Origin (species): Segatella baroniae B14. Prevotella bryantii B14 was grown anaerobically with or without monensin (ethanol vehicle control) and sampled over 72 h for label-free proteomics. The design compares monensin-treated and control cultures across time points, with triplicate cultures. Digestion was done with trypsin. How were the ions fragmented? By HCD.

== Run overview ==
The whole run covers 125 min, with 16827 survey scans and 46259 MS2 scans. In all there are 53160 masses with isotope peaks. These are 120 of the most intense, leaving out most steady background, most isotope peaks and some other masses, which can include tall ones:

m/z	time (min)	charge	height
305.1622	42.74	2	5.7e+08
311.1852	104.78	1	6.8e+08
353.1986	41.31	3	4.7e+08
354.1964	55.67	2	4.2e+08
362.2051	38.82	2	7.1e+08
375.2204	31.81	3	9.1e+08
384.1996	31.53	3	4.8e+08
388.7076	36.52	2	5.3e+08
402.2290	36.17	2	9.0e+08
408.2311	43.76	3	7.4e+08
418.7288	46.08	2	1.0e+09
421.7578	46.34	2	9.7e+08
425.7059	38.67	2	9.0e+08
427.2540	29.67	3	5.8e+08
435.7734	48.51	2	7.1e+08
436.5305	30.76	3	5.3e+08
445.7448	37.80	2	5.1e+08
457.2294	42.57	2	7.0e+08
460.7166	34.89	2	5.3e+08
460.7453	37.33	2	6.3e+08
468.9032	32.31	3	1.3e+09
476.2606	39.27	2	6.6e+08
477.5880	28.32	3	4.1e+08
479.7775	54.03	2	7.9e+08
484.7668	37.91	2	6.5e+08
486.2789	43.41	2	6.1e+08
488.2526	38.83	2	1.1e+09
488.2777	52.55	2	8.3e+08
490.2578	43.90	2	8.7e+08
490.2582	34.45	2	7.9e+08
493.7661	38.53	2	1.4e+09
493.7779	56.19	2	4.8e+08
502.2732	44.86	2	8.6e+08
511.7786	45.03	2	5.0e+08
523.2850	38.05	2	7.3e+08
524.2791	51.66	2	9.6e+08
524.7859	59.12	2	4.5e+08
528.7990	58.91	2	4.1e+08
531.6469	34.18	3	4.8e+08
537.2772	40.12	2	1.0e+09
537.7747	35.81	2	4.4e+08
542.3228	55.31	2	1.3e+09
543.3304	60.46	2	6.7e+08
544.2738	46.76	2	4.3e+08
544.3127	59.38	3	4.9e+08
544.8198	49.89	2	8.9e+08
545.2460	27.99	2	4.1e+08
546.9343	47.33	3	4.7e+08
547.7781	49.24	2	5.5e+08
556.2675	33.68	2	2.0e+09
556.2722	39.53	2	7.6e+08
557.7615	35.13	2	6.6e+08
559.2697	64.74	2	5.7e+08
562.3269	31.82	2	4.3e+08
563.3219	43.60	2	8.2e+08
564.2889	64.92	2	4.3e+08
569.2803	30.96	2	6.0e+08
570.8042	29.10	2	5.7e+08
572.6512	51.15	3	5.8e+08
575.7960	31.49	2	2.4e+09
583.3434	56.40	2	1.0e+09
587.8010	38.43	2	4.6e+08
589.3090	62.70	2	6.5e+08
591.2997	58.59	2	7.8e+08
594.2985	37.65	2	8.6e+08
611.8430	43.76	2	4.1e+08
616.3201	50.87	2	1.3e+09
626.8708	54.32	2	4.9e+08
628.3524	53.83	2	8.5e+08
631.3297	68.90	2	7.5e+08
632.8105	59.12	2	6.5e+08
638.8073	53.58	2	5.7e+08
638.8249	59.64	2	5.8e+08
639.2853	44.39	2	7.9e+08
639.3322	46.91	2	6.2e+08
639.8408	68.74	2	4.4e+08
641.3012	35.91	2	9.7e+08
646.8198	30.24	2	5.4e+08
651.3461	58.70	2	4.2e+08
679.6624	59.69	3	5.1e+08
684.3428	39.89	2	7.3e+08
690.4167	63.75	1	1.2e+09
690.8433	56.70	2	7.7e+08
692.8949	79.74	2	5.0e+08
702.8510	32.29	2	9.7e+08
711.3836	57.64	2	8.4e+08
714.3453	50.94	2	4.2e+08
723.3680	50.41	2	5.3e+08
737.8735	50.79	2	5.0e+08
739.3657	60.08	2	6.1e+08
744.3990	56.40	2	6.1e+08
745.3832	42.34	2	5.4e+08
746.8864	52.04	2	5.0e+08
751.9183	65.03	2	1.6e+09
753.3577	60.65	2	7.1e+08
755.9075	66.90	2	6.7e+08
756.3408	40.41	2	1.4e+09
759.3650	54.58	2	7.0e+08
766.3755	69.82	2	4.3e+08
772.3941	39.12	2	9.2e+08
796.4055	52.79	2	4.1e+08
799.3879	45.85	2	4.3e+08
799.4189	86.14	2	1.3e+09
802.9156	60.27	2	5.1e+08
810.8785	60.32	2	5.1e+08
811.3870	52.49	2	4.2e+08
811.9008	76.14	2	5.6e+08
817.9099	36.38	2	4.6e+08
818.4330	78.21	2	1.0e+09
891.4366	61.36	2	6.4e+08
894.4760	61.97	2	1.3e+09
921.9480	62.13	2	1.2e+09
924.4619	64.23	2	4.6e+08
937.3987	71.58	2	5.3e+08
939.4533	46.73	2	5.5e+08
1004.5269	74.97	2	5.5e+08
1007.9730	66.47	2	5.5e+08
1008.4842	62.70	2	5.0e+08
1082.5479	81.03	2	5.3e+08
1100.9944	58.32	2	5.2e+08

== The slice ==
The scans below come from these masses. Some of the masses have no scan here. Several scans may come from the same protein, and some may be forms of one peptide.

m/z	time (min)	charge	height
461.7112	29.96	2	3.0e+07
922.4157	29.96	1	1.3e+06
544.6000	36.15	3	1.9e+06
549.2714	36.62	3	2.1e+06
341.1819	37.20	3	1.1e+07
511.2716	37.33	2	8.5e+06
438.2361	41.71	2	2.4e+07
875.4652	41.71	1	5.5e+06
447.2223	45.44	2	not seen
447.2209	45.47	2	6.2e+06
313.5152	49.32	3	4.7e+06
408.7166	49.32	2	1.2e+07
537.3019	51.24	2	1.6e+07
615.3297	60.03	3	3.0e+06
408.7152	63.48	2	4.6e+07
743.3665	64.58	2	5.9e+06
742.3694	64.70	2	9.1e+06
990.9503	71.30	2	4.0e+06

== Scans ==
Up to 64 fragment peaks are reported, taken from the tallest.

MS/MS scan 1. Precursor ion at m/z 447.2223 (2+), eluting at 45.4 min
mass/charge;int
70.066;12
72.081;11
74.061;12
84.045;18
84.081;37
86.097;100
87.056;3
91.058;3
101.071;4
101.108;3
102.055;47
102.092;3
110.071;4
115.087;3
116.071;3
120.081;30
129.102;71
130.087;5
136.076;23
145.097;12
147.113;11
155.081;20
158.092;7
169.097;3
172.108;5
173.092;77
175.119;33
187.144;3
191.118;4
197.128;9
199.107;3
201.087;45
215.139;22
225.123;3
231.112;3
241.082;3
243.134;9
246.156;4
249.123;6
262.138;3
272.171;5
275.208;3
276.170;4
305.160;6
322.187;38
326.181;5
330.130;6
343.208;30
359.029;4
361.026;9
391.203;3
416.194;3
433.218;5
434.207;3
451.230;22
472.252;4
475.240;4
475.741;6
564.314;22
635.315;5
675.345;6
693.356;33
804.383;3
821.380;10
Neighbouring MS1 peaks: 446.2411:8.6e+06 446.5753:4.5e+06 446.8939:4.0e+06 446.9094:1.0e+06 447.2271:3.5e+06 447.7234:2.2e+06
Rank 1: AEEIEFR
P(correct): 99%
Identified fragments: imm. L/I (86.097), a2 (173.092), imm. E (102.055), b2 (201.087), y2 (322.187), y5 (693.356), y1 (175.119), imm. F (120.081), y4 (564.314), y3 (451.230), imm. E-H2O (84.045), y1-NH3 (158.092), b3 (330.130), y5-H2O (675.345), y2-NH3 (305.160), y3-H2O (433.218), y3-NH3 (434.207), y6-H2O (804.383)
Likely also present: LEFKGEYEPAR [z=3] - b2 (243.134), y2 (246.156), y3 (343.208), y4 (472.252), y5 (635.315), y7 (821.380)

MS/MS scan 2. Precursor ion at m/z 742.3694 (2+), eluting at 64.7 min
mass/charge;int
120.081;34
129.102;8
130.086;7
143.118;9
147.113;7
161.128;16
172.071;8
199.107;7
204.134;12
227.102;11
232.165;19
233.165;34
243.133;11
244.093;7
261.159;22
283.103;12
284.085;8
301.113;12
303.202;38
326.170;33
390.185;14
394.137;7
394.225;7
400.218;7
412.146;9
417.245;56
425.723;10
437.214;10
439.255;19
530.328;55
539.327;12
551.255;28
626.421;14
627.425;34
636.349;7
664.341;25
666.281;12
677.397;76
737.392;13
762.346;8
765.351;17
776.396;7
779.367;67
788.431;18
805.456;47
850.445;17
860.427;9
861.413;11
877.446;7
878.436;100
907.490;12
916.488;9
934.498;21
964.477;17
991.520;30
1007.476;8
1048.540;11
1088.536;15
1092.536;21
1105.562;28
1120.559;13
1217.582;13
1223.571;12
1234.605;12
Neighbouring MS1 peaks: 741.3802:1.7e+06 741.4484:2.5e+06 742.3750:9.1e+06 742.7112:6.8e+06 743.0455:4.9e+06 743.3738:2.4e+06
Rank 1: LFMGASTGNMLVDK
P(correct): 99%
Identified fragments: a2 (233.165), imm. F (120.081), b2 (261.159), y11 (1092.536), b8 (765.351), y9 (964.477), y12 (1223.571), y8-NH3 (860.427), y1-H2O (129.102), y7 (776.396), y8 (877.446), y1 (147.113), y1-NH3 (130.086)

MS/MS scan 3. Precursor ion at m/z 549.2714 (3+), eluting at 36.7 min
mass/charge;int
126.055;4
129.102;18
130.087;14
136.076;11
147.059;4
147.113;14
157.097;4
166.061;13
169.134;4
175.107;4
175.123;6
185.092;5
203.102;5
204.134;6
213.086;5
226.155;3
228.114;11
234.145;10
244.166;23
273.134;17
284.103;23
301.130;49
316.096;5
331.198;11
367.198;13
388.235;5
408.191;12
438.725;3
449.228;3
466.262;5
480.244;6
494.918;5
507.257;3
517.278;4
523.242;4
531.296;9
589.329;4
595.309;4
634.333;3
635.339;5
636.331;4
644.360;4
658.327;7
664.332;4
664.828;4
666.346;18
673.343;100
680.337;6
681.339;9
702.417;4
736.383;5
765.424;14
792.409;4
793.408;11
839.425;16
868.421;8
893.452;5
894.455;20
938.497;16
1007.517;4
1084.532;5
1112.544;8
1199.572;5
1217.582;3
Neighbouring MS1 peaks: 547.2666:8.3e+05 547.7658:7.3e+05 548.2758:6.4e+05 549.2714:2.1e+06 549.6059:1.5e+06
Rank 1: YHPVIRDEEVC[+71.0371]SK
P(correct): 40%
Other contenders: another sequence or form (confidence 60%)
Identified fragments: y11^2+ (673.343), b2 (301.130), y1-H2O (129.102), a2 (273.134), y1-NH3 (130.087), y1 (147.113), y3 (408.191), imm. Y (136.076), y2 (234.145), y12^3+ (494.918), y11-NH3^2+ (664.828), y11-H2O^2+ (664.332), y4 (507.257), y11^3+ (449.228)

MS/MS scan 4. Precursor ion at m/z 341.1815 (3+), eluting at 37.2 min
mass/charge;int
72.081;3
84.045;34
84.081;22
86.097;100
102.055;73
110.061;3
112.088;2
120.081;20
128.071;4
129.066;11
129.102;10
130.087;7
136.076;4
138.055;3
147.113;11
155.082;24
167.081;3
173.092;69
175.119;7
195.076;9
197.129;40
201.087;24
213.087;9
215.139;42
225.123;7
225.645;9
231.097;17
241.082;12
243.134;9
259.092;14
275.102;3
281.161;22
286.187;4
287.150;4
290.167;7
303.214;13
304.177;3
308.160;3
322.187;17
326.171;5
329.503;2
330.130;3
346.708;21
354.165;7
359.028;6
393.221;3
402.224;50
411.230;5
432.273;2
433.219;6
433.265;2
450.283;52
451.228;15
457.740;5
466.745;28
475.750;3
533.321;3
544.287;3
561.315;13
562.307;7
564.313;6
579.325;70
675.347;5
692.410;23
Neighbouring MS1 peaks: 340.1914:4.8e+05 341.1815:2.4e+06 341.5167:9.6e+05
Relative to scan 1, this peptide measures about 128.09 Da heavier. Shared peaks include scan 1's b2 and b3. Moved by the same mass: scan 1's y1 to 303.214 (y2 here), y2 to 450.283 (y3 here), y3 to 579.325 (y4 here), y4 to 692.410 (y5 here).
Rank 1: AEEIEFRK
P(correct): 99%
Identified fragments: imm. L/I (86.097), imm. E (102.055), y4 (579.325), a2 (173.092), y3 (450.283), y6-H2O^2+ (402.224), internal EI-CO (215.139), imm. E-H2O (84.045), y7-H2O^2+ (466.745), b2 (201.087), y5 (692.410), y4-H2O^2+ (281.161), imm. K-NH3 (84.081), y5^2+ (346.708), imm. F (120.081), internal EE-CO (231.097), internal EE (259.092), y2 (303.214), y4-H2O (561.315), internal EE-H2O (241.082), y1 (147.113), y1-H2O (129.102), y3^2+ (225.645), internal EI (243.134), y1-NH3 (130.087), internal EI-H2O (225.123), y4^2+ (290.167), internal EFR (433.219), y6^2+ (411.230), y2-NH3 (286.187), y7^2+ (475.750), internal FR (304.177), b3 (330.130), y3-H2O (432.273), imm. R-NH3 (112.088)

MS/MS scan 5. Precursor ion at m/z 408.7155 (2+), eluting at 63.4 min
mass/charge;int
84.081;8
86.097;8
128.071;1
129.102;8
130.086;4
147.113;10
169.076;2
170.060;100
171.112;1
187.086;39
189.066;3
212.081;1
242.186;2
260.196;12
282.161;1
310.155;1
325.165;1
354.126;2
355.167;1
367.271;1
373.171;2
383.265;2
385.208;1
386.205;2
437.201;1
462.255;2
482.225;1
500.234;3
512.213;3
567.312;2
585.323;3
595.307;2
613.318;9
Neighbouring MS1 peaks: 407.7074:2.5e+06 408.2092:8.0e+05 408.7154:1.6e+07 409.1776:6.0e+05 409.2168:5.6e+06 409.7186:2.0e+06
Rank 1: WSPLEGK
P(correct): 60%
Other contenders: another sequence or form (confidence 40%)
Identified fragments: y1 (147.113), y6-NH3 (613.318), imm. K-NH3 (84.081), y1-H2O (129.102), imm. L/I (86.097), y1-NH3 (130.086)

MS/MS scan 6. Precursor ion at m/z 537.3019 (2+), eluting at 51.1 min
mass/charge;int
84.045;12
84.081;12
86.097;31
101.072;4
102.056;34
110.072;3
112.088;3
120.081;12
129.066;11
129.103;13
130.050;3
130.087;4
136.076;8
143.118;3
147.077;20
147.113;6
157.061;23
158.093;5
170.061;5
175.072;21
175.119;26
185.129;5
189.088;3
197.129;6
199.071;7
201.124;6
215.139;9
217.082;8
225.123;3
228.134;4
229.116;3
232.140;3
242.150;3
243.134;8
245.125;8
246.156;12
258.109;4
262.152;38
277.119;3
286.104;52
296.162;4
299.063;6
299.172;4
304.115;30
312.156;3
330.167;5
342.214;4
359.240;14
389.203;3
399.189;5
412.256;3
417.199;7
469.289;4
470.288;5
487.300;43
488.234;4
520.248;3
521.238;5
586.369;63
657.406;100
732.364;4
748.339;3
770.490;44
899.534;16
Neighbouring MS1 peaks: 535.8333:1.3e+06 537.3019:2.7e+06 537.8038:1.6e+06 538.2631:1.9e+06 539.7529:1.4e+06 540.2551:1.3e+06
Rank 1: SSELAVQLAR
P(correct): 99%
Identified fragments: y6 (657.406), y5 (586.369), b3-H2O (286.104), y7 (770.490), y4 (487.300), imm. E (102.056), imm. L/I (86.097), b3 (304.115), y1 (175.119), b2-H2O (157.061), b2 (175.072), a2 (147.077), y8 (899.534), y3 (359.240), imm. E-H2O (84.045), y2 (246.156), internal EL-CO (215.139), internal EL (243.134), internal SE (217.082), internal SE-H2O (199.071), b4 (417.199), y1-NH3 (158.093), b4-H2O (399.189), internal LA (185.129), internal SEL (330.167), internal AVQ (299.172), imm. Q (101.072), y3-NH3 (342.214), b5 (488.234), y4-H2O (469.289), internal VQ (228.134), internal EL-H2O (225.123), internal SEL-H2O (312.156), imm. R-NH3 (112.088), internal LAVQ (412.256), a4 (389.203), internal SE-CO (189.088), internal QL (242.150)

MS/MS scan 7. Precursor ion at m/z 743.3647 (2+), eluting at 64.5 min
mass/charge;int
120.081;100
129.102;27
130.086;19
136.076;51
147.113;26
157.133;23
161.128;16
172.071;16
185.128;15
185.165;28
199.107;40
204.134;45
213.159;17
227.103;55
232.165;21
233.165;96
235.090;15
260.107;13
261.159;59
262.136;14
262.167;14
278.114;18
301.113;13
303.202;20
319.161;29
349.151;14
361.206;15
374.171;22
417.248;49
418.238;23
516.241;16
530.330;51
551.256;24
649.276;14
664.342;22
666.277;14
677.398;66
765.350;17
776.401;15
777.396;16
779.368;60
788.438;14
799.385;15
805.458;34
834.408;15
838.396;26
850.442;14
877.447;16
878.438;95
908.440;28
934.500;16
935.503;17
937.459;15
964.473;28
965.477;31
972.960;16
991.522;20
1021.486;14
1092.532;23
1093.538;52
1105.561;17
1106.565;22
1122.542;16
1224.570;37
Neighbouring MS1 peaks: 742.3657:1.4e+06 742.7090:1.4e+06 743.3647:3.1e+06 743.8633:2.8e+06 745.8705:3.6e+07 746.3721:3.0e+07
Rank 1: LFMGASTGNMLVDK with an M+2 precursor
P(correct): 90%
Identified fragments: imm. F (120.081), a2 (233.165), b2 (261.159), y11 M+1 (1093.538), y9 M+1 (965.477), y9 (964.473), y1-H2O (129.102), y1 (147.113), y11 (1092.532), y1-NH3 (130.086), b8 (765.350), y8 (877.447), y3 (361.206), y7 (776.401), y2 (262.136), internal MGA (260.107)

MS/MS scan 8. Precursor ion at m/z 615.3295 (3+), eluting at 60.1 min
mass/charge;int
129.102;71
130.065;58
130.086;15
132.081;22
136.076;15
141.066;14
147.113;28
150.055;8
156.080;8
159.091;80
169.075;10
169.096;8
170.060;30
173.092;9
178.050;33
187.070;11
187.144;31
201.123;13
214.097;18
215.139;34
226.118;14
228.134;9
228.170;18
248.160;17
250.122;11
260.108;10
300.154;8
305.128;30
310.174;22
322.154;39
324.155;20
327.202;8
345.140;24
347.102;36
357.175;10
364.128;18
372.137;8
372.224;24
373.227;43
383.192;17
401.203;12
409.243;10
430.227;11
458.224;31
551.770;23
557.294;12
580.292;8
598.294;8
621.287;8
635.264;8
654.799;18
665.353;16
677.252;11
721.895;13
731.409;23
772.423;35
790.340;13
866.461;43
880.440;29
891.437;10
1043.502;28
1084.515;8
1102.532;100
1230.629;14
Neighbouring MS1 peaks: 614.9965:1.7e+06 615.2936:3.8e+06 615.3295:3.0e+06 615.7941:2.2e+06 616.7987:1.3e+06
Rank 1: ADITIVKPNC[+57.0215]PWTVTK with an M+1 precursor
P(correct): 99%
Identified fragments: y9 (1102.532), imm. W (159.091), y1-H2O (129.102), y13^2+ (772.423), y1 (147.113), y9^2+ (551.770), y6 (731.409), b4-H2O (383.192), y2 (248.160), y11^2+ (665.353), y1-NH3 (130.086), y10 (1230.629), y12^2+ (721.895), b4 (401.203), b2 (187.070), y7 (891.437), y9-H2O (1084.515), b3 (300.154)

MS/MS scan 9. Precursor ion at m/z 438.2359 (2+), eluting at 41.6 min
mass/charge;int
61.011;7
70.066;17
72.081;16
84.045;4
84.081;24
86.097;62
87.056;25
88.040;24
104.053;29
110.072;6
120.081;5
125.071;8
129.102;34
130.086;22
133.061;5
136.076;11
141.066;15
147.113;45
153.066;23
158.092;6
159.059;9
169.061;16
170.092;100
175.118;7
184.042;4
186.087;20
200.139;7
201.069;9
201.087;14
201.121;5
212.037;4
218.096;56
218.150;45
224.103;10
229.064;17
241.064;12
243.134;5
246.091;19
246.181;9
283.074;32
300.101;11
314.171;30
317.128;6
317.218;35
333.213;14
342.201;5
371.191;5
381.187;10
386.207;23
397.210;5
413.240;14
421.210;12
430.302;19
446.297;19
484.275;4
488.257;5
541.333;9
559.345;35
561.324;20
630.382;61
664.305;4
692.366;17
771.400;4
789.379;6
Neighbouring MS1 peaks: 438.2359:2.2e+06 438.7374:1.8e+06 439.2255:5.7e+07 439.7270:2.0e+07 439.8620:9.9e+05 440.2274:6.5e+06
Rank 1: NMAEIVAK
P(correct): 99%
Identified fragments: imm. L/I (86.097), y6 (630.382), a2 (218.096), y1 (147.113), y2 (218.150), y3 (317.218), y5 (559.345), y1-H2O (129.102), internal AEI (314.171), imm. M (104.053), a1 (87.056), imm. K-NH3 (84.081), y1-NH3 (130.086), b2 (246.091), y4 (430.302), b2-NH3 (229.064), imm. V (72.081), internal AE (201.087), internal AEIV (413.240), b3-NH3 (300.101), y5-H2O (541.333), y2-H2O (200.139), b3 (317.128), internal EI (243.134), y2-NH3 (201.121), internal EIV (342.201), imm. E-H2O (84.045)
Likely also present: ANMDLSVK [z=2] - b2 (186.087), y2 (246.181), y3 (333.213), y4 (446.297), y5 (561.324), y6 (692.366)

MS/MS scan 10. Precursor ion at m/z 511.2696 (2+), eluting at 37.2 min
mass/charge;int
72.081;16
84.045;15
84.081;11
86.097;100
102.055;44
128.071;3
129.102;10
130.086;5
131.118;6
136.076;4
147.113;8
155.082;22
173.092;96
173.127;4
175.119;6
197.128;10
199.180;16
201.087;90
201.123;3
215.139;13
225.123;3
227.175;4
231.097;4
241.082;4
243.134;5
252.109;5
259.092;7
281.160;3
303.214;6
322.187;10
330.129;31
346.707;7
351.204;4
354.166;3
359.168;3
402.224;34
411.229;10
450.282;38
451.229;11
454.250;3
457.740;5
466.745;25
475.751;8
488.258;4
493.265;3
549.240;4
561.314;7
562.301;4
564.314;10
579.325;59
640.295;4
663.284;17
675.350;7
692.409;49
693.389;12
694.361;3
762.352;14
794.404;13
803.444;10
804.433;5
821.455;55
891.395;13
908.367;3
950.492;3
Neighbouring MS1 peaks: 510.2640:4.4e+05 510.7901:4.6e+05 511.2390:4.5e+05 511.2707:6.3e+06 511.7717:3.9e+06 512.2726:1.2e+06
The same neutral mass as scan 4, in a different charge state and at about the same time. Recurring here: scan 4's y1, y2, y3, y4, y5, y5^2+, y6^2+ and y7^2+.
Rank 1: AEEIEFRK
P(correct): 99%
Identified fragments: imm. L/I (86.097), a2 (173.092), b2 (201.087), y4 (579.325), y6 (821.455), y5 (692.409), imm. E (102.055), y3 (450.282), y6-H2O^2+ (402.224), b3 (330.129), y7-H2O^2+ (466.745), imm. E-H2O (84.045), internal EI-CO (215.139), imm. K-NH3 (84.081), y1-H2O (129.102), y6-H2O (803.444), y6^2+ (411.229), y7^2+ (475.751), y1 (147.113), y5^2+ (346.707), internal EE (259.092), y4-H2O (561.314), y2 (303.214), y1-NH3 (130.086), internal EI (243.134), y6-NH3 (804.433), internal EE-H2O (241.082), internal EE-CO (231.097), y4-NH3 (562.301), internal EI-H2O (225.123), y4-H2O^2+ (281.160), y7 (950.492)

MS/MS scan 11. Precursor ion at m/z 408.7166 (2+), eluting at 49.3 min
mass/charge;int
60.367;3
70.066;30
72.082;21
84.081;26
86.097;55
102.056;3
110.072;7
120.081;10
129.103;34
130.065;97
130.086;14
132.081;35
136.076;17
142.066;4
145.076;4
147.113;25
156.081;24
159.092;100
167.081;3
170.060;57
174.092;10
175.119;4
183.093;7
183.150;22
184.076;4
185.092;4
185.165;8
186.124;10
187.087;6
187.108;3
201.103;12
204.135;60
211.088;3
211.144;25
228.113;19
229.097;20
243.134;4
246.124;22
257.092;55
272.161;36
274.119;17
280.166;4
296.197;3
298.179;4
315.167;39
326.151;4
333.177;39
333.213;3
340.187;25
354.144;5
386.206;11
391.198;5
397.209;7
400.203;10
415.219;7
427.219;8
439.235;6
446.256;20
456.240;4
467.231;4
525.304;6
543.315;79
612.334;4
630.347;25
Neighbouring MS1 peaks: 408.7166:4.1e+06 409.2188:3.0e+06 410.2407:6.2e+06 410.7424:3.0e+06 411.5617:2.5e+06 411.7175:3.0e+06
Rank 1: WSPLEGK
P(correct): 99%
Identified fragments: imm. W (159.092), y5 (543.315), y2 (204.135), imm. L/I (86.097), y3-H2O (315.167), y3 (333.177), y5^2+ (272.161), y1-H2O (129.103), imm. P (70.066), imm. K-NH3 (84.081), y1 (147.113), y6 (630.347), internal PL (211.144), internal PLE (340.187), a2 (246.124), internal PL-CO (183.150), b2 (274.119), y1-NH3 (130.086), p-NH3^2+ (400.203), y2-H2O (186.124), internal SPLE (427.219), internal PLEG (397.209), y5-H2O (525.304), y6-H2O (612.334), internal LE (243.134), internal SP (185.092), imm. E (102.056), y2-NH3 (187.108), internal SP-H2O (167.081)

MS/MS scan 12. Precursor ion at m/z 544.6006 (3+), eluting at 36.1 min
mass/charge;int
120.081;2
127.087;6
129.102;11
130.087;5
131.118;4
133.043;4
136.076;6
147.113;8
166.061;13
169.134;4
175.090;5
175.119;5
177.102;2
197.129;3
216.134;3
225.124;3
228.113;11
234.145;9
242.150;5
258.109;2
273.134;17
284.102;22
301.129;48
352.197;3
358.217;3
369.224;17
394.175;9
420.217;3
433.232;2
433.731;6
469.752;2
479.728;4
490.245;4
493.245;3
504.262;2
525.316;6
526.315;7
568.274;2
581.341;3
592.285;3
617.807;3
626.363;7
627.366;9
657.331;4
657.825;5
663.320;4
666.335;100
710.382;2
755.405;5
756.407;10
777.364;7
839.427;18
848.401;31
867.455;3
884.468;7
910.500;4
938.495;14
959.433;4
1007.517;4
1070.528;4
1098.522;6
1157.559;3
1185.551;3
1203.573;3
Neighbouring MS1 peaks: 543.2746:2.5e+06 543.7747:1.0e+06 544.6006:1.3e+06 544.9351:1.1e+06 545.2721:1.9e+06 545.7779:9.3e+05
Rank 1: YHPVIRDEEVC[+57.0215]SK
P(correct): 99%
Identified fragments: y11^2+ (666.335), b2 (301.129), a2 (273.134), y1-H2O (129.102), y3 (394.175), y2 (234.145), y1 (147.113), imm. Y (136.076), y1-NH3 (130.087), y11-NH3^2+ (657.825), y12^3+ (490.245), imm. C(cam) (133.043), y11-H2O^2+ (657.331), internal PV-CO (169.134), y4 (493.245), y10^2+ (617.807), internal PVIRD (581.341), y2-H2O (216.134), internal PV (197.129), y9^2+ (568.274), internal PVIRDE (710.382)
Likely also present: AMQETGVPPR [z=2] - y1 (175.119), y3 (369.224), y5 (525.316), y6 (626.363), y7 (755.405)

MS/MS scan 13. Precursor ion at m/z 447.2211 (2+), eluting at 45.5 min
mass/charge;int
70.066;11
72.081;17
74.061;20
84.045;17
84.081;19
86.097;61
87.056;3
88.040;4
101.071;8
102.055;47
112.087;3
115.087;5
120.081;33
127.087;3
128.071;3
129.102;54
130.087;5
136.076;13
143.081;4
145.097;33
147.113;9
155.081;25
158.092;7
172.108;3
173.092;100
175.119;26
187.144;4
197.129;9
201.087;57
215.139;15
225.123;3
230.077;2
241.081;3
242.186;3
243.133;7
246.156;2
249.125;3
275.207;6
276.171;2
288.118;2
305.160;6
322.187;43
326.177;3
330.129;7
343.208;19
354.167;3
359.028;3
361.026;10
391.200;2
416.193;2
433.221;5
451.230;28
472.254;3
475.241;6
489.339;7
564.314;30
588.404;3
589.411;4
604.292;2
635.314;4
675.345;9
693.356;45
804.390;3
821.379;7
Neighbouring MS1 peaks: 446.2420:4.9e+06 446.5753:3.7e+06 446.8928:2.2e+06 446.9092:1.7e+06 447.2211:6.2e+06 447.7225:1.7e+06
Same precursor as scan 1 and at about the same time. Shared peaks include scan 1's b2, b3, y1, y2, y3, y4 and y5.
Rank 1: AEEIEFR
P(correct): 99%
Identified fragments: a2 (173.092), imm. L/I (86.097), b2 (201.087), imm. E (102.055), y5 (693.356), y2 (322.187), imm. F (120.081), y4 (564.314), y3 (451.230), y1 (175.119), imm. E-H2O (84.045), y5-H2O (675.345), b3 (330.129), y1-NH3 (158.092), y2-NH3 (305.160), y3-H2O (433.221), y6-H2O (804.390), imm. R-NH3 (112.087)
Likely also present: LEFKGEYEPAR [z=3] - b2 (243.133), y2 (246.156), y3 (343.208), y4 (472.254), y5 (635.314), y7 (821.379)

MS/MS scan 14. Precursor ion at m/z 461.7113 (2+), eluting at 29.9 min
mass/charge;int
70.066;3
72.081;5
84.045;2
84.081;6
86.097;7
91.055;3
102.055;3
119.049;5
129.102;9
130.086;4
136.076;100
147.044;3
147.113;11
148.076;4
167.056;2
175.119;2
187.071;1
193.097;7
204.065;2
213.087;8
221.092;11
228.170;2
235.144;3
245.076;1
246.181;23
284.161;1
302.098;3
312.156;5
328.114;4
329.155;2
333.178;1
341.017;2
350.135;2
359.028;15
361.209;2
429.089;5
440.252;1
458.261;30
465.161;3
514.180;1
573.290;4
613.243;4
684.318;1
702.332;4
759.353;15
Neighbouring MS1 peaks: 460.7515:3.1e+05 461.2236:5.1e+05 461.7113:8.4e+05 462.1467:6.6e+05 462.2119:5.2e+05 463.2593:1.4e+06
Rank 1: YGEDPDVK
P(correct): 99%
Identified fragments: imm. Y (136.076), y4 (458.261), y2 (246.181), y7 (759.353), y1 (147.113), b2 (221.092), y1-H2O (129.102), internal DP (213.087), a2 (193.097), imm. K-NH3 (84.081), internal PDV (312.156), imm. V (72.081), y1-NH3 (130.086), internal DPD (328.114), y6 (702.332), y5 (573.290), imm. E (102.055), internal GED (302.098), b4 (465.161), imm. P (70.066), b3 (350.135), imm. E-H2O (84.045), y3 (361.209), y2-H2O (228.170), internal GE (187.071), internal ED (245.076), y4-H2O (440.252), y6-H2O (684.318)

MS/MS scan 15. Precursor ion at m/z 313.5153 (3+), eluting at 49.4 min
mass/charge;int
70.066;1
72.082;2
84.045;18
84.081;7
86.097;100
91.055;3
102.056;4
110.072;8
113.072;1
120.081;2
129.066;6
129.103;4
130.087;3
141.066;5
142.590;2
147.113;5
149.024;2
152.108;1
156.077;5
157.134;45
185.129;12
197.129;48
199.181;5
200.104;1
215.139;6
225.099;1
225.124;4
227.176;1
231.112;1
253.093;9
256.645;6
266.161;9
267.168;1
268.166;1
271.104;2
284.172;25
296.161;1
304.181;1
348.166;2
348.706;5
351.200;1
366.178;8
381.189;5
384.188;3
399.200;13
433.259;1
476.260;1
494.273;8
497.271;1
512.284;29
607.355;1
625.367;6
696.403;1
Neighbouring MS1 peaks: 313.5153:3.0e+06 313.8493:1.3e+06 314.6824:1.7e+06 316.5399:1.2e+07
Rank 1: ELALLDHK
P(correct): 99%
Identified fragments: imm. L/I (86.097), internal LA-CO (157.134), y4 (512.284), y2 (284.172), imm. E-H2O (84.045), y3 (399.200), internal LA (185.129), internal DH (253.093), y2-H2O (266.161), internal LDH (366.178), y4-H2O (494.273), imm. H (110.072), imm. K-NH3 (84.081), a2 (215.139), y5 (625.367), y4^2+ (256.645), internal LL-CO (199.181), y6^2+ (348.706), y1 (147.113), y3-H2O (381.189), a1 (102.056), y1-H2O (129.103), b2-H2O (225.124), y1-NH3 (130.087), y2^2+ (142.590), internal DH-CO (225.099), y6 (696.403), internal LL (227.176), y5-H2O^2+ (304.181), b3-H2O (296.161), y5-H2O (607.355), y3^2+ (200.104)

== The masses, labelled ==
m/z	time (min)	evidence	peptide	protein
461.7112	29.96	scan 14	YGEDPDVK	pyrC
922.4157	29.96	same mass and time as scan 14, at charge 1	YGEDPDVK	pyrC
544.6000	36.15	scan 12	YHPVIRDEEVC[+57.0215]SK	pyrC
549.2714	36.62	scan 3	YHPVIRDEEVC[+71.0371]SK (only a guess)	pyrC, if the peptide is right
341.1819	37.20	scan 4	AEEIEFRK	pyrC
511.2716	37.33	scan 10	AEEIEFRK	pyrC
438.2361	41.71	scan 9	NMAEIVAK	pyrC
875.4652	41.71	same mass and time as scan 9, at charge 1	NMAEIVAK	pyrC
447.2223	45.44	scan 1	AEEIEFR	pyrC
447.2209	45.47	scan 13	AEEIEFR	pyrC
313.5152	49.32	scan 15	ELALLDHK	pyrC
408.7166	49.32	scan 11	WSPLEGK	pyrC
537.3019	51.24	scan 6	SSELAVQLAR	pyrC
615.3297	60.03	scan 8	ADITIVKPNC[+57.0215]PWTVTK with an M+1 precursor	pyrC
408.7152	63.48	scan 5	WSPLEGK (uncertain)	pyrC, if the peptide is right
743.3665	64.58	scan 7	LFMGASTGNMLVDK with an M+2 precursor	pyrC
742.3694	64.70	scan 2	LFMGASTGNMLVDK	pyrC
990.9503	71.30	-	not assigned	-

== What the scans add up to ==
- Scans 1, 2, 4, 6, 7, 8, 9, 10, 11, 12, 13, 14 and 15: 10 peptides of Dihydroorotase (pyrC, D8DUT3, Segatella baroniae). These scans cover residues 148-161, 192-230, 246-253, 378-393, 402-408 and 436-443 of its 443 residues. Scans 3 and 5 may belong here too.